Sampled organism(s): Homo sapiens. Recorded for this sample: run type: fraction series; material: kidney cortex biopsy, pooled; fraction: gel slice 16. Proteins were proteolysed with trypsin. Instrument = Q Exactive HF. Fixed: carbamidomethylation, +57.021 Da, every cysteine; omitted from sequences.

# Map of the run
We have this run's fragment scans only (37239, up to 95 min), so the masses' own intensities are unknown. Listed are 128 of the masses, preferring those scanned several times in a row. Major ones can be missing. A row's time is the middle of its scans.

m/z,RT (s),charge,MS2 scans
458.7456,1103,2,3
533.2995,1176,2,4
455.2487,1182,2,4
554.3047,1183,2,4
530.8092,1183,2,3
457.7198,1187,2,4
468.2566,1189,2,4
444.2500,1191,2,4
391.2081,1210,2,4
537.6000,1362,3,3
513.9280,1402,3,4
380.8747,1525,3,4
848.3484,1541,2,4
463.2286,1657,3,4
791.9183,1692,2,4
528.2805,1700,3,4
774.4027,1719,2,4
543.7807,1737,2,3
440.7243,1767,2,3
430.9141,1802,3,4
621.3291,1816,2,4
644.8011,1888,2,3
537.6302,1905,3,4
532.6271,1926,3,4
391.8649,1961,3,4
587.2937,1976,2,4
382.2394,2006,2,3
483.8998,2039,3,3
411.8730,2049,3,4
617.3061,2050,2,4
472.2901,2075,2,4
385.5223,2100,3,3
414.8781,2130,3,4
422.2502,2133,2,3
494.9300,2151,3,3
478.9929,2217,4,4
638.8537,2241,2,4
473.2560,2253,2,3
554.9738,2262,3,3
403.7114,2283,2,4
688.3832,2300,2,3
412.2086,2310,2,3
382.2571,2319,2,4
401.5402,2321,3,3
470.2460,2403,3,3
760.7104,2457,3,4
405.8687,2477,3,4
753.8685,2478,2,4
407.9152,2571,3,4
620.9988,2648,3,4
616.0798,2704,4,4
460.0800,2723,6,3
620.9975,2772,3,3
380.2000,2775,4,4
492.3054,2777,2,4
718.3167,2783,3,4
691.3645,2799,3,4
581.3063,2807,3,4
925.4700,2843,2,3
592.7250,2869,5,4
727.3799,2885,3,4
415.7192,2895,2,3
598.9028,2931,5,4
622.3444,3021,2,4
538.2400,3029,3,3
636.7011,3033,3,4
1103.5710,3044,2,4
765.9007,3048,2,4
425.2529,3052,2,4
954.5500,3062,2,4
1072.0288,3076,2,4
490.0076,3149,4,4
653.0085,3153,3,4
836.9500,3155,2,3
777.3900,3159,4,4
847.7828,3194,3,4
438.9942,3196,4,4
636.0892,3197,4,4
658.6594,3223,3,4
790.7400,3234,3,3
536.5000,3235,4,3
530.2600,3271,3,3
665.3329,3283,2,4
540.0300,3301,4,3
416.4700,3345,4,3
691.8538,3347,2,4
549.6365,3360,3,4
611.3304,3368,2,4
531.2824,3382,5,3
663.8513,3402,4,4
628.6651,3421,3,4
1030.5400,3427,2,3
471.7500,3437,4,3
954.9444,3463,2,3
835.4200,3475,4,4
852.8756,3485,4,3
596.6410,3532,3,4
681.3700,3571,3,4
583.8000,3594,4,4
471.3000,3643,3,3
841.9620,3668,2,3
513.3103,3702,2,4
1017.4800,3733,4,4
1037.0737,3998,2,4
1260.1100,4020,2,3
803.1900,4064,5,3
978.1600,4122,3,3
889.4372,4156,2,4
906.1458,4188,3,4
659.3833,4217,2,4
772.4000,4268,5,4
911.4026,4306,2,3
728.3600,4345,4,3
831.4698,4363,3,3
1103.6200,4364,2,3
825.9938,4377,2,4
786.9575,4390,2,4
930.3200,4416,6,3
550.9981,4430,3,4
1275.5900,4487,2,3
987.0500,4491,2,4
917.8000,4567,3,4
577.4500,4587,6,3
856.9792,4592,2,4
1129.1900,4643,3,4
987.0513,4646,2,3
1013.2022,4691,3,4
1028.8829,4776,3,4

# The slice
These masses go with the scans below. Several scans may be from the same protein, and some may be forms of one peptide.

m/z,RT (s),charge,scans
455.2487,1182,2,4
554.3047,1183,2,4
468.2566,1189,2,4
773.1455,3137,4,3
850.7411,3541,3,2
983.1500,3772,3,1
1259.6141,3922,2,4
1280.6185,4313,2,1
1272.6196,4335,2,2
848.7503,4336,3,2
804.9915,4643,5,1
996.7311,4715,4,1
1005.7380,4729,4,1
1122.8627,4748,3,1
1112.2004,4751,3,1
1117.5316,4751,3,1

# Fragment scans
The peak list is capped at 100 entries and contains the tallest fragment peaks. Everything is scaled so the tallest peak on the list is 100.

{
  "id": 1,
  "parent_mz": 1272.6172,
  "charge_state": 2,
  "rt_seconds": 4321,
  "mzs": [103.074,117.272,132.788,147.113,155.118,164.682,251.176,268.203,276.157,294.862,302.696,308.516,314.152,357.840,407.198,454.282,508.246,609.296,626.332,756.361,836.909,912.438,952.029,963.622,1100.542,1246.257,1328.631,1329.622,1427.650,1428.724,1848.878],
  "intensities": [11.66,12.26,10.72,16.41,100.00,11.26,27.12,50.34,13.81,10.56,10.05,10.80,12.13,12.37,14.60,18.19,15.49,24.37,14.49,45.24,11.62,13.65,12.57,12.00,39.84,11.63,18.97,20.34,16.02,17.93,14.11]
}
Putative peptide: (+26)-IKWGDAGAEYVVESTGVFTTMEK
Estimated confidence: 0.80
Labelled peaks: 268.203 = b2; 756.361 = y6; 1100.542 = y10; 251.176 = b2-NH3; 609.296 = y5; 1328.631 = y12; 454.282 = b3; 147.113 = y1; 508.246 = y4; 407.198 = y3; 626.332 = b5; 276.157 = y2; 836.909 = b16-NH3^2

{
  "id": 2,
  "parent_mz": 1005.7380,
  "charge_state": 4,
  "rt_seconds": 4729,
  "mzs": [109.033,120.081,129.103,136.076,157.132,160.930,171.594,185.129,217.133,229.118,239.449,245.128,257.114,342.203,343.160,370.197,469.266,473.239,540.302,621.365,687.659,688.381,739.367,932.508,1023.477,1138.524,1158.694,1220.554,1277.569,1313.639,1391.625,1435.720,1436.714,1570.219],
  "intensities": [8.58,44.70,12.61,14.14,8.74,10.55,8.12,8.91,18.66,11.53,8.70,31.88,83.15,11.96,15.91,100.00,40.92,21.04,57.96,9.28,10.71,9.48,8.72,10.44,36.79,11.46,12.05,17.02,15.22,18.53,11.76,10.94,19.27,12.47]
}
Putative peptide: (ac)-VDIVAINDPFIDLNYMVYMFQYDSTHGKFHGTVK
Estimated confidence: 0.40
Labelled peaks: 370.197 = b3; 257.114 = b2; 540.302 = b5; 120.081 = imm. F; 469.266 = b4; 1023.477 = y17^2; 245.128 = int. PF; 473.239 = int. DPFI; 217.133 = int. PF-CO; 1313.639 = y12; 343.160 = int. IND; 136.076 = imm. Y; 129.103 = y1-H2O; 342.203 = a3; 229.118 = a2; 1138.524 = y19^2; 688.381 = y6; 185.129 = int. AI; 157.132 = int. AI-CO

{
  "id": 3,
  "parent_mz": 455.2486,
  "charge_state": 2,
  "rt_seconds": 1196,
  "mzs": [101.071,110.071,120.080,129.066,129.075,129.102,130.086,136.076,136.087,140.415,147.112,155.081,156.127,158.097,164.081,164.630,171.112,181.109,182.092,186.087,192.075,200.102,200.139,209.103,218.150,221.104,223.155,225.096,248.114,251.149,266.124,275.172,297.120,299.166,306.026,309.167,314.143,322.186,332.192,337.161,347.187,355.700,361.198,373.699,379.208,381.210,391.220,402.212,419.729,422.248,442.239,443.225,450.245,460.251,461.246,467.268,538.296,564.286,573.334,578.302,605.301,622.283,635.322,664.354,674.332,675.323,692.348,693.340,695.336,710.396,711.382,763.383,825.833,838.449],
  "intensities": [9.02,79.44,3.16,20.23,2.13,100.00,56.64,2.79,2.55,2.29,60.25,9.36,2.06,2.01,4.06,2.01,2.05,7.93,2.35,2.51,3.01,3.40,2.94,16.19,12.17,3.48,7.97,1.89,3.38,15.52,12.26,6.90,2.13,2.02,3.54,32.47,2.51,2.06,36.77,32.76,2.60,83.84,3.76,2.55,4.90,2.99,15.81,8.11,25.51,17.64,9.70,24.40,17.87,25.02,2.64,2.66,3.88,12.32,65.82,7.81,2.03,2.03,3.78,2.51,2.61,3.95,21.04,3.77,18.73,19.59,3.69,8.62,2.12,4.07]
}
Putative peptide: AGAHLQGGAK
Estimated confidence: 0.99
Labelled peaks: 129.102 = y1-H2O; 355.700 = y7^2; 110.071 = imm. H; 573.334 = y6; 147.112 = y1; 130.086 = y1-NH3; 332.192 = y4; 337.161 = b4; 309.167 = a4; 419.729 = y9^2; 460.251 = y5; 443.225 = y5-NH3; 692.348 = b8; 129.066 = b2; 710.396 = y7; 450.245 = b5; 422.248 = a5; 209.103 = int. AH; 391.220 = y8^2; 251.149 = int. HL; 266.124 = int. GAH; 218.150 = y2; 101.071 = a2; 763.383 = b9; 223.155 = int. HL-CO; 181.109 = int. AH-CO; 578.302 = b6; 275.172 = y3; 379.208 = int. HLQ; 838.449 = y9; 675.323 = b8-NH3; 635.322 = b7; 200.102 = b3; 200.139 = y2-H2O; 674.332 = b8-H2O; 347.187 = y7-NH3^2; 186.087 = int. QG; 664.354 = a8; 314.143 = int. QGGA; 182.092 = b3-H2O; 322.186 = int. AHL

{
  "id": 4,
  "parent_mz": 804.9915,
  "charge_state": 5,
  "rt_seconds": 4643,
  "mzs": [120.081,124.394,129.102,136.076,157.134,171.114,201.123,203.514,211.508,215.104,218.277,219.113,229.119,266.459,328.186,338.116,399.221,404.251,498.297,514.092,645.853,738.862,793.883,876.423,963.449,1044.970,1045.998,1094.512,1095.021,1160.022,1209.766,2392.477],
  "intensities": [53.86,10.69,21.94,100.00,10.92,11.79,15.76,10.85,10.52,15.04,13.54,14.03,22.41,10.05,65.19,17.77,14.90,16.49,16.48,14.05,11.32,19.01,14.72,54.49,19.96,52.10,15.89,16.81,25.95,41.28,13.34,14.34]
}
Putative peptide: unidentified

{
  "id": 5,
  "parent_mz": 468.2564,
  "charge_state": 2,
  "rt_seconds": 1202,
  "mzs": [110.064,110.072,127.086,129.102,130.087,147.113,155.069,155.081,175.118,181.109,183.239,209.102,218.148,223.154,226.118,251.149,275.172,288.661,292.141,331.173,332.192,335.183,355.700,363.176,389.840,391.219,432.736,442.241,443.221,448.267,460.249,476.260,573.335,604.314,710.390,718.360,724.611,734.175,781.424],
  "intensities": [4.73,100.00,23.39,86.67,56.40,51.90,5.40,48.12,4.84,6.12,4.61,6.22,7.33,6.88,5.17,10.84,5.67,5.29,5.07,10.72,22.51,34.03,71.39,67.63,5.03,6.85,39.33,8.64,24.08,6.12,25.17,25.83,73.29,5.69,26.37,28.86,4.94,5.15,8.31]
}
Against scan 3, this peptide measures about 26.02 Da heavier. Shared peaks include scan 3's y2, y3, y4, y5, y6, y7, y7^2 and y8^2. Moved by the same mass: scan 3's b2 to 155.081, b3 to 226.118, b4 to 363.176, b5 to 476.260, b6 to 604.314.
Putative peptide: (+26)-AGAHLQGGAK
Estimated confidence: 0.80
Labelled peaks: 110.072 = imm. H; 129.102 = y1-H2O; 573.335 = y6; 355.700 = y7^2; 363.176 = b4; 130.087 = y1-NH3; 147.113 = y1; 155.081 = b2; 335.183 = a4; 718.360 = b8; 710.390 = y7; 476.260 = b5; 460.249 = y5; 443.221 = y5-NH3; 127.086 = a2; 332.192 = y4; 251.149 = int. HL; 331.173 = b7^2; 781.424 = y8; 218.148 = y2; 223.154 = int. HL-CO; 391.219 = y8^2; 209.102 = int. AH; 448.267 = a5; 181.109 = int. AH-CO; 604.314 = b6; 275.172 = y3; 226.118 = b3

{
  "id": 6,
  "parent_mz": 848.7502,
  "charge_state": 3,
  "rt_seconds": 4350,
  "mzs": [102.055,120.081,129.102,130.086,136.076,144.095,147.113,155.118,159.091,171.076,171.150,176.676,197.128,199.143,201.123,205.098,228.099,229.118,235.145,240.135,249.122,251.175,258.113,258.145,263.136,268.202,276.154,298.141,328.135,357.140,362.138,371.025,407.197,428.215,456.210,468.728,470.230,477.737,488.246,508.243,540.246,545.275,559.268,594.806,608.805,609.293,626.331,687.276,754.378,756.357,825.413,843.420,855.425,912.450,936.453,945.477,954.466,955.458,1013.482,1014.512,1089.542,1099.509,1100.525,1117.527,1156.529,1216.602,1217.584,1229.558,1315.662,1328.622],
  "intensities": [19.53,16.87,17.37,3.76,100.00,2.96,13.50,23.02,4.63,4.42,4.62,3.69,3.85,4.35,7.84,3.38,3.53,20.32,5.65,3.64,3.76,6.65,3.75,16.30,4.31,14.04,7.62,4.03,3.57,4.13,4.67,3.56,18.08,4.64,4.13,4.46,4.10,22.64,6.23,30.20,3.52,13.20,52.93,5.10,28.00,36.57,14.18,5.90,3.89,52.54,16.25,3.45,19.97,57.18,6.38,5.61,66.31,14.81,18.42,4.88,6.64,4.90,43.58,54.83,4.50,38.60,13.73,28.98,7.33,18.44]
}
Putative peptide: (+26)-IKWGDAGAEYVVESTGVFTTMEK
Estimated confidence: 0.80
Labelled peaks: 136.076 = imm. Y; 954.466 = b9; 912.450 = y8; 1117.527 = b10; 559.268 = b10^2; 756.357 = y6; 1100.525 = y10; 1216.602 = b11; 609.293 = y5; 508.243 = y4; 1229.558 = y11; 608.805 = b11^2; 477.737 = b9^2; 229.118 = int. VE; 855.425 = y7; 102.055 = imm. E; 1328.622 = y12; 1013.482 = y9; 407.197 = y3; 129.102 = y1-H2O; 120.081 = imm. F; 258.145 = y2-H2O; 825.413 = b8; 626.331 = b5; 268.202 = b2; 147.113 = y1; 201.123 = int. VE-CO; 276.154 = y2; 1315.662 = b12; 251.175 = b2-NH3; 936.453 = b9-H2O; 235.145 = int. YV-CO; 1099.509 = b10-H2O; 362.138 = int. TME; 428.215 = y7^2; 159.091 = imm. W; 171.150 = int. VV-CO; 468.728 = b9-H2O^2; 199.143 = int. VV; 263.136 = int. YV; 754.378 = b7; 130.086 = y1-NH3; 249.122 = int. FT

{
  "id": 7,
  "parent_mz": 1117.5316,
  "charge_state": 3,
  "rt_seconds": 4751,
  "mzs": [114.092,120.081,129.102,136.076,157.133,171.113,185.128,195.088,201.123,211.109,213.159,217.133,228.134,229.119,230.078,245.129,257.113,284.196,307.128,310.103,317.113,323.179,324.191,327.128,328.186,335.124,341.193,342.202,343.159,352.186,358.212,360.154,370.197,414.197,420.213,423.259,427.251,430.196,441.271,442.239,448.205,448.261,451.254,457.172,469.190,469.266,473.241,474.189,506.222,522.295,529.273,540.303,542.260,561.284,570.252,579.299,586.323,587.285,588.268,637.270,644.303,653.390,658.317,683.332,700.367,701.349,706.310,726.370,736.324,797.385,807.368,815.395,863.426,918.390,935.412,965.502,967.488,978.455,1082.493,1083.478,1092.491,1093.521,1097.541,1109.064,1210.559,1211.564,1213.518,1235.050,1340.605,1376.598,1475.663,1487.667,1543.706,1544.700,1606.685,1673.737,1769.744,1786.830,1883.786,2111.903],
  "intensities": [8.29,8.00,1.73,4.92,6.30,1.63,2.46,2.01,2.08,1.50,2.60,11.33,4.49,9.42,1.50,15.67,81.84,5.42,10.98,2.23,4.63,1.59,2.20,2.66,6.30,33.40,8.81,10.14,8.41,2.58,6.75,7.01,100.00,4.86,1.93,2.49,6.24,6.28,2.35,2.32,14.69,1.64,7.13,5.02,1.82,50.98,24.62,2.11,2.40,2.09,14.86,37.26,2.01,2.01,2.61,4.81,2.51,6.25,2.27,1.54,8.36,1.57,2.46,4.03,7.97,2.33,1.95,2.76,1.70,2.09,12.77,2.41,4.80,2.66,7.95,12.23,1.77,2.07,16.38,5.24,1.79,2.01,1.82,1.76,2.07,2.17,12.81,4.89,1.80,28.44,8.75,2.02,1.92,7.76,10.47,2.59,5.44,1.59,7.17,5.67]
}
Putative peptide: (ac)-VDIVAINDPFIDLNYMVYMFQYDSTHGK
Estimated confidence: 0.90
Labelled peaks: 370.197 = b3; 257.113 = b2; 469.266 = b4; 540.303 = b5; 1376.598 = y11; 473.241 = int. DPFI; 1082.493 = y9; 245.129 = int. PF; 529.273 = y5; 1213.518 = y10; 807.368 = y7; 217.133 = int. PF-CO; 1606.685 = y13; 342.202 = a3; 229.119 = a2; 341.193 = y3; 1475.663 = y12; 343.159 = int. IND; 644.303 = y6; 114.092 = a1; 120.081 = imm. F; 700.367 = int. PFIDLN; 935.412 = y8; 1883.786 = y15; 451.254 = b4-H2O; 360.154 = int. DPF; 358.212 = int. PFI; 157.133 = int. AI-CO; 328.186 = int. DIV; 2111.903 = y17; 1769.744 = y14; 284.196 = int. IVA; 136.076 = imm. Y; 1235.050 = y20^2; 414.197 = int. AIND; 228.134 = int. IN; 918.390 = y8-NH3; 327.128 = int. NDP; 213.159 = int. IV; 352.186 = b3-H2O; 586.323 = int. PFIDL; 185.128 = int. AI; 506.222 = int. DLNY; 441.271 = a4; 442.239 = y4; 522.295 = b5-H2O; 195.088 = int. HG; 1340.605 = y22-H2O^2; 129.102 = y1-H2O; 171.113 = int. VA; 323.179 = y3-H2O; 653.390 = b6; 230.078 = int. ND

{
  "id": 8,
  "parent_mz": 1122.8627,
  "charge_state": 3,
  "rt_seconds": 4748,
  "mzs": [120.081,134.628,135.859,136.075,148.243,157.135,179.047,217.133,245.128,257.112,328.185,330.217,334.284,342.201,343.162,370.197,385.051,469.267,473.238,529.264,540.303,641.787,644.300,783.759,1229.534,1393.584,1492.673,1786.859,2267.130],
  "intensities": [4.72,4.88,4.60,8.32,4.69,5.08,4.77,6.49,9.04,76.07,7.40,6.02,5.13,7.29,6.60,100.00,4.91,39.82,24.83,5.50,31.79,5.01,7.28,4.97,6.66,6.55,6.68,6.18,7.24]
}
Putative peptide: (ac)-VDIVAINDPFIDLNYMVYM(ox)FQYDSTHGK
Estimated confidence: 0.35
Competing matches: (ac)-VDIVAINDPFIDLNYM(ox)VYMFQYDSTHGK (prob. 0.05)
Labelled peaks under the best match: 370.197 = b3; 257.112 = b2; 469.267 = b4; 540.303 = b5; 473.238 = int. DPFI; 245.128 = int. PF; 136.075 = imm. Y; 328.185 = int. DIV; 342.201 = a3; 644.300 = y6; 1229.534 = y10; 343.162 = int. IND; 217.133 = int. PF-CO; 529.264 = y5; 120.081 = imm. F

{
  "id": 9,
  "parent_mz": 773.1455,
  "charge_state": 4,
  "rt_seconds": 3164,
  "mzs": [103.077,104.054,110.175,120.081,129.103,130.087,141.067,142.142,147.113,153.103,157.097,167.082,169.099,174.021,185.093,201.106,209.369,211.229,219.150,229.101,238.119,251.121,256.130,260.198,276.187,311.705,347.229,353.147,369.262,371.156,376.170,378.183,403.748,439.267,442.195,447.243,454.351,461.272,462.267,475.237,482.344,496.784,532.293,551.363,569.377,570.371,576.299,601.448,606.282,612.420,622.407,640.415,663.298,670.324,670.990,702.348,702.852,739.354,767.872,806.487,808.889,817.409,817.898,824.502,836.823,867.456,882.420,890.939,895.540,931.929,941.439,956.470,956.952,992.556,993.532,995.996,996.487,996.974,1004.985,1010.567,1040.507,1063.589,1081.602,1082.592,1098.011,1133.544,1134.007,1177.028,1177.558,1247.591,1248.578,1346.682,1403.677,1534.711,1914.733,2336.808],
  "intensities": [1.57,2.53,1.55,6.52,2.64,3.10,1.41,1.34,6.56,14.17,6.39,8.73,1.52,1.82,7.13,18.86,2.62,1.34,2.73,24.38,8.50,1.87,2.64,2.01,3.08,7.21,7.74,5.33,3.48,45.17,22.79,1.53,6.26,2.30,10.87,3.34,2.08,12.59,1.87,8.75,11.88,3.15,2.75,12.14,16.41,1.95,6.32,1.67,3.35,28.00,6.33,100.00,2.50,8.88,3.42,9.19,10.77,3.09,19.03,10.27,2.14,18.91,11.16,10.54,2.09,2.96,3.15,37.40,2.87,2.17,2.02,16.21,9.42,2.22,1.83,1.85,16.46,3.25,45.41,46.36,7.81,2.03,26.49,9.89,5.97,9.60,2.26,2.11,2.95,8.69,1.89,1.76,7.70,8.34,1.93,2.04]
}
Putative peptide: RVIISAPSADAPMFVMGVNHEKYDNSLK
Estimated confidence: 0.99
Labelled peaks: 640.415 = b6; 1010.567 = b10; 1004.985 = y17^2; 371.156 = int. PSAD; 890.939 = y15^2; 612.420 = a6; 1081.602 = b11; 229.101 = int. PM; 376.170 = int. PMF; 767.872 = y13^2; 817.409 = y14^2; 201.106 = int. PM-CO; 996.487 = y8; 569.377 = b5; 956.470 = y16^2; 461.272 = y4; 551.363 = b5-H2O; 482.344 = b4; 442.195 = int. PSADA; 702.852 = y12^2+i; 824.502 = b8; 806.487 = b8-H2O; 1133.544 = y9; 702.348 = y12^2; 670.324 = y17^3; 475.237 = int. PMFV; 167.082 = int. PS-H2O; 1247.591 = y10; 238.119 = int. SAP-H2O; 1534.711 = y13; 1040.507 = y18^2; 347.229 = y3; 1403.677 = y12; 311.705 = b6-H2O^2; 185.093 = int. PS; 147.113 = y1; 120.081 = imm. F; 157.097 = int. GV; 622.407 = b6-H2O; 576.299 = y5; 403.748 = b8-H2O^2; 1098.011 = y19^2; 369.262 = b3; 606.282 = int. PMFVM; 882.420 = y15-NH3^2; 496.784 = b10-H2O^2; 130.087 = y1-NH3; 739.354 = y6; 276.187 = b5-H2O^2; 867.456 = y7; 895.540 = b9; 532.293 = b11-H2O^2; 129.103 = y1-H2O; 256.130 = int. SAP; 104.054 = imm. M; 663.298 = int. PMFVMG; 439.267 = b9-H2O^2; 992.556 = b10-H2O; 808.889 = y14-NH3^2; 454.351 = a4; 1063.589 = b11-H2O; 260.198 = y2; 995.996 = y17-H2O^2; 993.532 = b10-NH3; 1346.682 = y11; 378.183 = int. MFV; 169.099 = int. AP

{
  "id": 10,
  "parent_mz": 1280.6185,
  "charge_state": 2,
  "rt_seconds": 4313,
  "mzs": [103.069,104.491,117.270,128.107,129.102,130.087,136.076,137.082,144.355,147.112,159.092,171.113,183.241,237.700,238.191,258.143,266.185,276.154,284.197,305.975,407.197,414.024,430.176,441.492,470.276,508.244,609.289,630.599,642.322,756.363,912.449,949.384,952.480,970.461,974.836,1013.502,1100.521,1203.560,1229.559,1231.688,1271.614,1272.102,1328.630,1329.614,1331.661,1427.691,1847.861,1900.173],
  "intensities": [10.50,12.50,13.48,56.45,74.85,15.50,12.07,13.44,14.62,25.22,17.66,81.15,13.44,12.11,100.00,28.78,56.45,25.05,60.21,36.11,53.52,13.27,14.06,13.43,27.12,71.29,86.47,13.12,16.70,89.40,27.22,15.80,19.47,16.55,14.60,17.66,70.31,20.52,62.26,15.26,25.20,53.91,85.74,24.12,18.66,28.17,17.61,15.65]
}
Putative peptide: (ac)-IKWGDAGAEYVVESTGVFTTMEK
Estimated confidence: 0.75
Competing matches: IK(ac)WGDAGAEYVVESTGVFTTMEK (prob. 0.10)
Labelled peaks under the best match: 756.363 = y6; 609.289 = y5; 1328.630 = y12; 129.102 = y1-H2O; 508.244 = y4; 1100.521 = y10; 1229.559 = y11; 284.197 = b2; 128.107 = a1; 266.185 = b2-H2O; 1272.102 = prec-NH3^2; 407.197 = y3; 258.143 = y2-H2O; 1427.691 = y13; 912.449 = y8; 470.276 = b3; 147.112 = y1; 1271.614 = prec-H2O^2; 276.154 = y2; 1331.661 = b12; 159.092 = imm. W; 1013.502 = y9; 1847.861 = y17; 642.322 = b5; 970.461 = b9; 130.087 = y1-NH3; 136.076 = imm. Y

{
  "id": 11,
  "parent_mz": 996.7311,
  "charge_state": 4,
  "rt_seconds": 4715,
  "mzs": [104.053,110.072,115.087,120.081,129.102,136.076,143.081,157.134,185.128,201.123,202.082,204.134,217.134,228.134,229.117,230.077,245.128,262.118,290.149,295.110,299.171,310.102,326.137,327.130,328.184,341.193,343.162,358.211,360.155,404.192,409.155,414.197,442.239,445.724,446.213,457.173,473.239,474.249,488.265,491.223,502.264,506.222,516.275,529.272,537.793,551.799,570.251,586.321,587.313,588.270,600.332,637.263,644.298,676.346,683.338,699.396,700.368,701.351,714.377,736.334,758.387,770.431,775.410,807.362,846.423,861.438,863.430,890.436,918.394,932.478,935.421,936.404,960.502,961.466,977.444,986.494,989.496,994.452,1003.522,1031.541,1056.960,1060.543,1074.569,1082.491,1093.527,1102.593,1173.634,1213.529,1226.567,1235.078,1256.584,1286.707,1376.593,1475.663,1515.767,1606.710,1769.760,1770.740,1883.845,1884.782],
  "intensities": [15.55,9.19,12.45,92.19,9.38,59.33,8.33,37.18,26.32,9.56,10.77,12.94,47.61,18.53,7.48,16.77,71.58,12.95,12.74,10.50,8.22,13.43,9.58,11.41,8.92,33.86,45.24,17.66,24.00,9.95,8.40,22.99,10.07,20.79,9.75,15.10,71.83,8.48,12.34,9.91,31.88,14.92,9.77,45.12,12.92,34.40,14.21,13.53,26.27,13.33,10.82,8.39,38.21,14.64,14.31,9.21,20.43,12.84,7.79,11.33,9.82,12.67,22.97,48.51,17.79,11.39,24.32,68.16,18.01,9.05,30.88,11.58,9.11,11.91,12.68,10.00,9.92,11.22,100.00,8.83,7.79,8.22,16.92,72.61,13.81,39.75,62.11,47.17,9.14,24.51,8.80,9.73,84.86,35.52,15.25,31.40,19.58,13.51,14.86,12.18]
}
Compared with scan 7, this peptide measures about 633.32 Da heavier. Shared peaks include scan 7's y7, y8, y9, y10, y11, y12, y13 and y14. Shifted by that mass: scan 7's b2 to 890.436 (b9 here), b3 to 1003.522 (b10 here), b4 to 1102.593 (b11 here), b5 to 1173.634 (b12 here), b6 to 1286.707 (b13 here).
Putative peptide: AAFNSGKVDIVAINDPFIDLNYMVYMFQYDSTHGK
Estimated confidence: 0.99
Labelled peaks: 1003.522 = b10; 120.081 = imm. F; 1376.593 = y11; 1082.491 = y9; 473.239 = int. DPFI; 245.128 = int. PF; 890.436 = b9; 1173.634 = b12; 136.076 = imm. Y; 807.362 = y7; 217.134 = int. PF-CO; 1213.529 = y10; 343.162 = int. IND; 529.272 = y5; 1102.593 = b11; 644.298 = y6; 157.134 = int. AI-CO; 1475.663 = y12; 551.799 = b11^2; 341.193 = y3; 502.264 = b10^2; 1606.710 = y13; 935.421 = y8; 185.128 = int. AI; 587.313 = b12^2; 1235.078 = y20^2; 360.155 = int. DPF; 414.197 = int. AIND; 775.410 = b8; 445.724 = b9^2; 700.368 = int. PFIDLN; 1769.760 = y14; 228.134 = int. IN; 918.394 = y8-NH3; 358.211 = int. PFI; 230.077 = int. ND; 104.053 = imm. M; 1515.767 = b15; 506.222 = int. DLNY; 676.346 = b7; 586.321 = int. PFIDL; 262.118 = int. FN; 204.134 = y2; 290.149 = b3; 115.087 = a2; 327.130 = int. NDP; 202.082 = int. NS; 295.110 = int. YM; 442.239 = y4; 986.494 = b10-NH3; 404.192 = b4; 491.223 = b5; 758.387 = b15^2; 1286.707 = b13; 201.123 = int. DI-CO; 129.102 = y1-H2O; 110.072 = imm. H; 1226.567 = y20-NH3^2; 328.184 = int. VDI; 409.155 = int. NYM; 143.081 = b2; 299.171 = int. AIN; 229.117 = int. DI

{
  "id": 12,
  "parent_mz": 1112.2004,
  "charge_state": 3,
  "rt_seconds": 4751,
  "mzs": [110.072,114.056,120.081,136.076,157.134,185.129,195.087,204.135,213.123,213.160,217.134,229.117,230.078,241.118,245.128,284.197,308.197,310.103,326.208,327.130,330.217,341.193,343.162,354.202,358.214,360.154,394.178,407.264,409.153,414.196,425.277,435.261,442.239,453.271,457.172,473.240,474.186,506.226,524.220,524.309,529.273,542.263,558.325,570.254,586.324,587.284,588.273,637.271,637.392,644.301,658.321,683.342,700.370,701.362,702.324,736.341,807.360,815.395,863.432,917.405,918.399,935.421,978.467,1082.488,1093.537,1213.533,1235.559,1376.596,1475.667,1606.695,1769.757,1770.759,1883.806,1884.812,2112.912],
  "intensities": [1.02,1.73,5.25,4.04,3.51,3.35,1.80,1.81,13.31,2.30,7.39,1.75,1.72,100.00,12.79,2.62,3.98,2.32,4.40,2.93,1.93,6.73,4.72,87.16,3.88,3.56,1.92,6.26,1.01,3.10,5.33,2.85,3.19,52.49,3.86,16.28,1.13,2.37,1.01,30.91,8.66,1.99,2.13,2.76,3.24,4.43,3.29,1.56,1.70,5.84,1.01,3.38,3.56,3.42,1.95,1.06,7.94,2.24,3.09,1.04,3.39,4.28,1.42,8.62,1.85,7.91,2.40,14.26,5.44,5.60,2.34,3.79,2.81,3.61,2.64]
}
Compared with scan 7, the neutral mass is about 15.99 Da lighter. Shared peaks include scan 7's y8, y9, y10, y11, y12, y13, y14 and y15. Shifted by that mass: scan 7's b2 to 241.118, b3 to 354.202, b4 to 453.271, b5 to 524.309, b6 to 637.392.
Putative peptide: (+26)-VDIVAINDPFIDLNYMVYMFQYDSTHGK
Estimated confidence: 0.90
Labelled peaks: 241.118 = b2; 354.202 = b3; 453.271 = b4; 524.309 = b5; 473.240 = int. DPFI; 1376.596 = y11; 213.123 = a2; 245.128 = int. PF; 529.273 = y5; 1082.488 = y9; 807.360 = y7; 1213.533 = y10; 217.134 = int. PF-CO; 341.193 = y3; 644.301 = y6; 1606.695 = y13; 1475.667 = y12; 425.277 = a4; 120.081 = imm. F; 343.162 = int. IND; 326.208 = a3; 935.421 = y8; 136.076 = imm. Y; 358.214 = int. PFI; 1770.759 = y14+i; 1884.812 = y15+i; 360.154 = int. DPF; 700.370 = int. PFIDLN; 157.134 = int. AI-CO; 918.399 = y8-NH3; 185.129 = int. AI; 586.324 = int. PFIDL; 442.239 = y4; 414.196 = int. AIND; 327.130 = int. NDP; 435.261 = b4-H2O; 1883.806 = y15; 284.197 = int. IVA; 506.226 = int. DLNY; 1769.757 = y14; 213.160 = int. IV; 394.178 = int. YMV; 204.135 = y2; 195.087 = int. HG; 229.117 = int. DI; 230.078 = int. ND; 637.392 = b6; 917.405 = y8-H2O; 110.072 = imm. H; 409.153 = int. NYM

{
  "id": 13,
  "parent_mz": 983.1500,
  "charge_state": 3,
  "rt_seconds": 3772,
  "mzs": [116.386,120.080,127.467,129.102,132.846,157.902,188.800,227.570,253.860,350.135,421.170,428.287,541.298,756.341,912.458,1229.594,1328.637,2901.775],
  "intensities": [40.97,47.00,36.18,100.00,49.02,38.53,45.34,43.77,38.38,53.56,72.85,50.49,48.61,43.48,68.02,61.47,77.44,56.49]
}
Putative peptide: DPSKIKWGDAGAEYVVESTGVFTTMEK as its M+2 isotope
Estimated confidence: 0.60
Labelled peaks: 129.102 = y1-H2O; 1328.637 = y12; 421.170 = int. GAEY; 912.458 = y8; 1229.594 = y11; 541.298 = b5; 120.080 = imm. F

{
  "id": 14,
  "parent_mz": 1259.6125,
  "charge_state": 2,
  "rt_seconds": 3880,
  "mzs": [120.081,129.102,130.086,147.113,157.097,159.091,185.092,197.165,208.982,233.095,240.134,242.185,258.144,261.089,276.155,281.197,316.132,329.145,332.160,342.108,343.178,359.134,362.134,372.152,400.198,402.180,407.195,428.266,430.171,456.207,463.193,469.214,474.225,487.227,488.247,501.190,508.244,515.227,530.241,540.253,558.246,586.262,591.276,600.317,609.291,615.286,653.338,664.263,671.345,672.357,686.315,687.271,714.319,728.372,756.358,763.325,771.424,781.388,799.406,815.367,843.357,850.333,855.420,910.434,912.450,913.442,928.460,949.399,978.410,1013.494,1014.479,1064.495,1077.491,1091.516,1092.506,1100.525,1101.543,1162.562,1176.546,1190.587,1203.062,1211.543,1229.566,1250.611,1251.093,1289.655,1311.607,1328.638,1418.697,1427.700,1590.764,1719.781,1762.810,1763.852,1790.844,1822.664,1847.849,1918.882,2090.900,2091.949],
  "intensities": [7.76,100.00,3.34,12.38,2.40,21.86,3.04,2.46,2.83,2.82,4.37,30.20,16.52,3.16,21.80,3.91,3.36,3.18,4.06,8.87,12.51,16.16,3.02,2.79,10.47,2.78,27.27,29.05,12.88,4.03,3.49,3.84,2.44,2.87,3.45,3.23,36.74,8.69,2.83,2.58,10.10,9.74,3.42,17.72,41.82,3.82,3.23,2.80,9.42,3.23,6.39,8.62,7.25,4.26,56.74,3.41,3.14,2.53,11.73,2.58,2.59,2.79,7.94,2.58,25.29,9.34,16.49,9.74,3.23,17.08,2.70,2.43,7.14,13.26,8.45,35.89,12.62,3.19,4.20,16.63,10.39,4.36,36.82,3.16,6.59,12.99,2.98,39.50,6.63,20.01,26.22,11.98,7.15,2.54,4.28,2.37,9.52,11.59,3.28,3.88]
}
Putative peptide: IKWGDAGAEYVVESTGVFTTMEK
Estimated confidence: 0.99
Labelled peaks: 129.102 = y1-H2O; 756.358 = y6; 609.291 = y5; 1328.638 = y12; 1229.566 = y11; 508.244 = y4; 1100.525 = y10; 242.185 = b2; 428.266 = b3; 407.195 = y3; 1590.764 = y14; 912.450 = y8; 159.091 = imm. W; 276.155 = y2; 1427.700 = y13; 600.317 = b5; 1013.494 = y9; 1190.587 = b11; 258.144 = y2-H2O; 928.460 = b9; 359.134 = int. WGD; 1091.516 = b10; 1289.655 = b12; 430.171 = int. WGDA; 147.113 = y1; 1719.781 = y15; 799.406 = b8; 1918.882 = y18; 1203.062 = y22^2; 1847.849 = y17; 671.345 = b6; 855.420 = y7; 120.081 = imm. F; 1418.697 = b13; 1251.093 = prec-NH3^2; 1211.543 = y11-H2O; 1790.844 = y16; 728.372 = b7; 615.286 = y11^2; 591.276 = y5-H2O; 130.086 = y1-NH3; 653.338 = b6-H2O; 329.145 = int. AGAE; 261.089 = int. ME; 1250.611 = prec-H2O^2; 362.134 = int. TME; 1311.607 = y12-NH3; 487.227 = int. KWGD; 233.095 = int. TM; 910.434 = b9-H2O; 781.388 = b8-H2O; 157.097 = int. GV

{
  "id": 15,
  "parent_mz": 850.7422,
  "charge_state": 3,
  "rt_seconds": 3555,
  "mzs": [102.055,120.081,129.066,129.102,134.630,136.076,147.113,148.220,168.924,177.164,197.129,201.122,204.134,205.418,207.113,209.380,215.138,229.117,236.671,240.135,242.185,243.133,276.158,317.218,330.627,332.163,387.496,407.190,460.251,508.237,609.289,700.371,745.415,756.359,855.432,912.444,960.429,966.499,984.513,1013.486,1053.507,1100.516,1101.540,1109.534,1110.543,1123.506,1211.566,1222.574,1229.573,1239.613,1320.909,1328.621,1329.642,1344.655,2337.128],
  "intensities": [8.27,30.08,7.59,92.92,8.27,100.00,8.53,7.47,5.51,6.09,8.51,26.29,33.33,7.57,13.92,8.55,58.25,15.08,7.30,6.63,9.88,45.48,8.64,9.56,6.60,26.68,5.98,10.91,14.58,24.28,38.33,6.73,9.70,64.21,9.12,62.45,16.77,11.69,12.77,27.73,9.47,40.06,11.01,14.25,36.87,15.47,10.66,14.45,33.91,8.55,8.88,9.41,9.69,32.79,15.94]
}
Relative to scan 14, this peptide measures about 31.99 Da heavier. The peaks in common include that scan's y5, y6, y7, y8, y9, y10, y11 and y12. Shifted by that mass: that scan's b3 to 460.251, b10 to 1123.506, b11 to 1222.574.
Putative peptide: IKW(diox)GDAGAEYVVESTGVFTTMEK
Estimated confidence: 0.90
Labelled peaks: 136.076 = imm. Y; 129.102 = y1-H2O; 756.359 = y6; 912.444 = y8; 1100.516 = y10; 609.289 = y5; 1229.573 = y11; 120.081 = imm. F; 1013.486 = y9; 201.122 = int. VE-CO; 508.237 = y4; 960.429 = b9; 1123.506 = b10; 229.117 = int. VE; 460.251 = b3; 1222.574 = b11; 407.190 = y3; 1211.566 = y11-H2O; 242.185 = b2; 1328.621 = y12; 855.432 = y7; 276.158 = y2; 147.113 = y1; 102.055 = imm. E; 129.066 = int. AG

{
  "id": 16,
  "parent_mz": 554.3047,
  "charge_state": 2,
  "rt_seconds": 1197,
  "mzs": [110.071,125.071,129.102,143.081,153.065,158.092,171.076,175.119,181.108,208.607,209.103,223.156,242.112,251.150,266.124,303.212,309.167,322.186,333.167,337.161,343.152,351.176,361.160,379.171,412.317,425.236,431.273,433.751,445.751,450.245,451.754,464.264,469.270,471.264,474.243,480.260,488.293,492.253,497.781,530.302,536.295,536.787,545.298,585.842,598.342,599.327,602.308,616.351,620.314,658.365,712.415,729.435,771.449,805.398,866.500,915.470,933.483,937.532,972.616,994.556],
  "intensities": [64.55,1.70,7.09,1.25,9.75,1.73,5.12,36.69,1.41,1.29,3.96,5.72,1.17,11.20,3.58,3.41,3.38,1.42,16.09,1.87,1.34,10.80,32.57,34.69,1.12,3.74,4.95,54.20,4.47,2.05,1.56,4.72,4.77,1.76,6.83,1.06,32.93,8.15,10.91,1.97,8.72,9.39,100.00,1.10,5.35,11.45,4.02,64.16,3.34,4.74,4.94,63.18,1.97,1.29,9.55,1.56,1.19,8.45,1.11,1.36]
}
Putative peptide: (ac)-AGAHLQGGAKR
Estimated confidence: 0.75
Labelled peaks: 545.298 = prec-H2O^2; 110.071 = imm. H; 616.351 = y6; 729.435 = y7; 433.751 = y8^2; 175.119 = y1; 379.171 = b4; 488.293 = y5; 361.160 = b4-H2O; 599.327 = y6-NH3; 251.150 = int. HL; 497.781 = y10^2; 351.176 = a4; 153.065 = b2-H2O; 866.500 = y8; 937.532 = y9; 492.253 = b5; 474.243 = b5-H2O; 223.156 = int. HL-CO; 171.076 = b2; 431.273 = y4; 712.415 = y7-NH3; 469.270 = y9^2; 464.264 = a5; 602.308 = b6-H2O; 209.103 = int. AH; 425.236 = y8-NH3^2; 266.124 = int. GAH; 303.212 = y2; 620.314 = b6; 450.245 = int. AHLQ; 471.264 = y5-NH3; 158.092 = y1-NH3; 915.470 = b10-H2O; 322.186 = int. AHL; 181.108 = int. AH-CO; 994.556 = y10; 805.398 = b9; 143.081 = a2; 933.483 = b10; 242.112 = b3

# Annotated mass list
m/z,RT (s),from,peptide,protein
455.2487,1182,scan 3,AGAHLQGGAK,GAPDH
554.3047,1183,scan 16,(ac)-AGAHLQGGAKR (uncertain),"GAPDH, if the peptide is right"
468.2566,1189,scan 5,(+26)-AGAHLQGGAK (uncertain),"GAPDH, if the peptide is right"
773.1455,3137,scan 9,RVIISAPSADAPMFVMGVNHEKYDNSLK,GAPDH
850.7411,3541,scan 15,IKW(diox)GDAGAEYVVESTGVFTTMEK,GAPDH
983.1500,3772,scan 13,DPSKIKWGDAGAEYVVESTGVFTTMEK as its M+2 isotope (uncertain),"GAPDH, if the peptide is right"
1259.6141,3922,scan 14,IKWGDAGAEYVVESTGVFTTMEK,GAPDH
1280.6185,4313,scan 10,(ac)-IKWGDAGAEYVVESTGVFTTMEK (site uncertain),GAPDH
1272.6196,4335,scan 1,(+26)-IKWGDAGAEYVVESTGVFTTMEK (uncertain),"GAPDH, if the peptide is right"
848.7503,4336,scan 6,(+26)-IKWGDAGAEYVVESTGVFTTMEK (uncertain),"GAPDH, if the peptide is right"
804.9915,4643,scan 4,unknown,-
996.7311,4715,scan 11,AAFNSGKVDIVAINDPFIDLNYMVYMFQYDSTHGK,GAPDH
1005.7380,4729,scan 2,(ac)-VDIVAINDPFIDLNYMVYMFQYDSTHGKFHGTVK (only a guess),"GAPDH, if the peptide is right"
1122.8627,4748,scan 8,(ac)-VDIVAINDPFIDLNYMVYM(ox)FQYDSTHGK (only a guess),"GAPDH, if the peptide is right"
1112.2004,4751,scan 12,(+26)-VDIVAINDPFIDLNYMVYMFQYDSTHGK,GAPDH
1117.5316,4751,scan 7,(ac)-VDIVAINDPFIDLNYMVYMFQYDSTHGK,GAPDH

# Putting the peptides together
- Scans 3, 7, 9, 10, 11, 12, 14 and 15: 5 peptides of Glyceraldehyde-3-phosphate dehydrogenase (GAPDH, P04406). These scans cover residues 21-55 and 85-145 of its 335 residues. Scans 1, 2, 5, 6, 8, 13 and 16 may belong here too.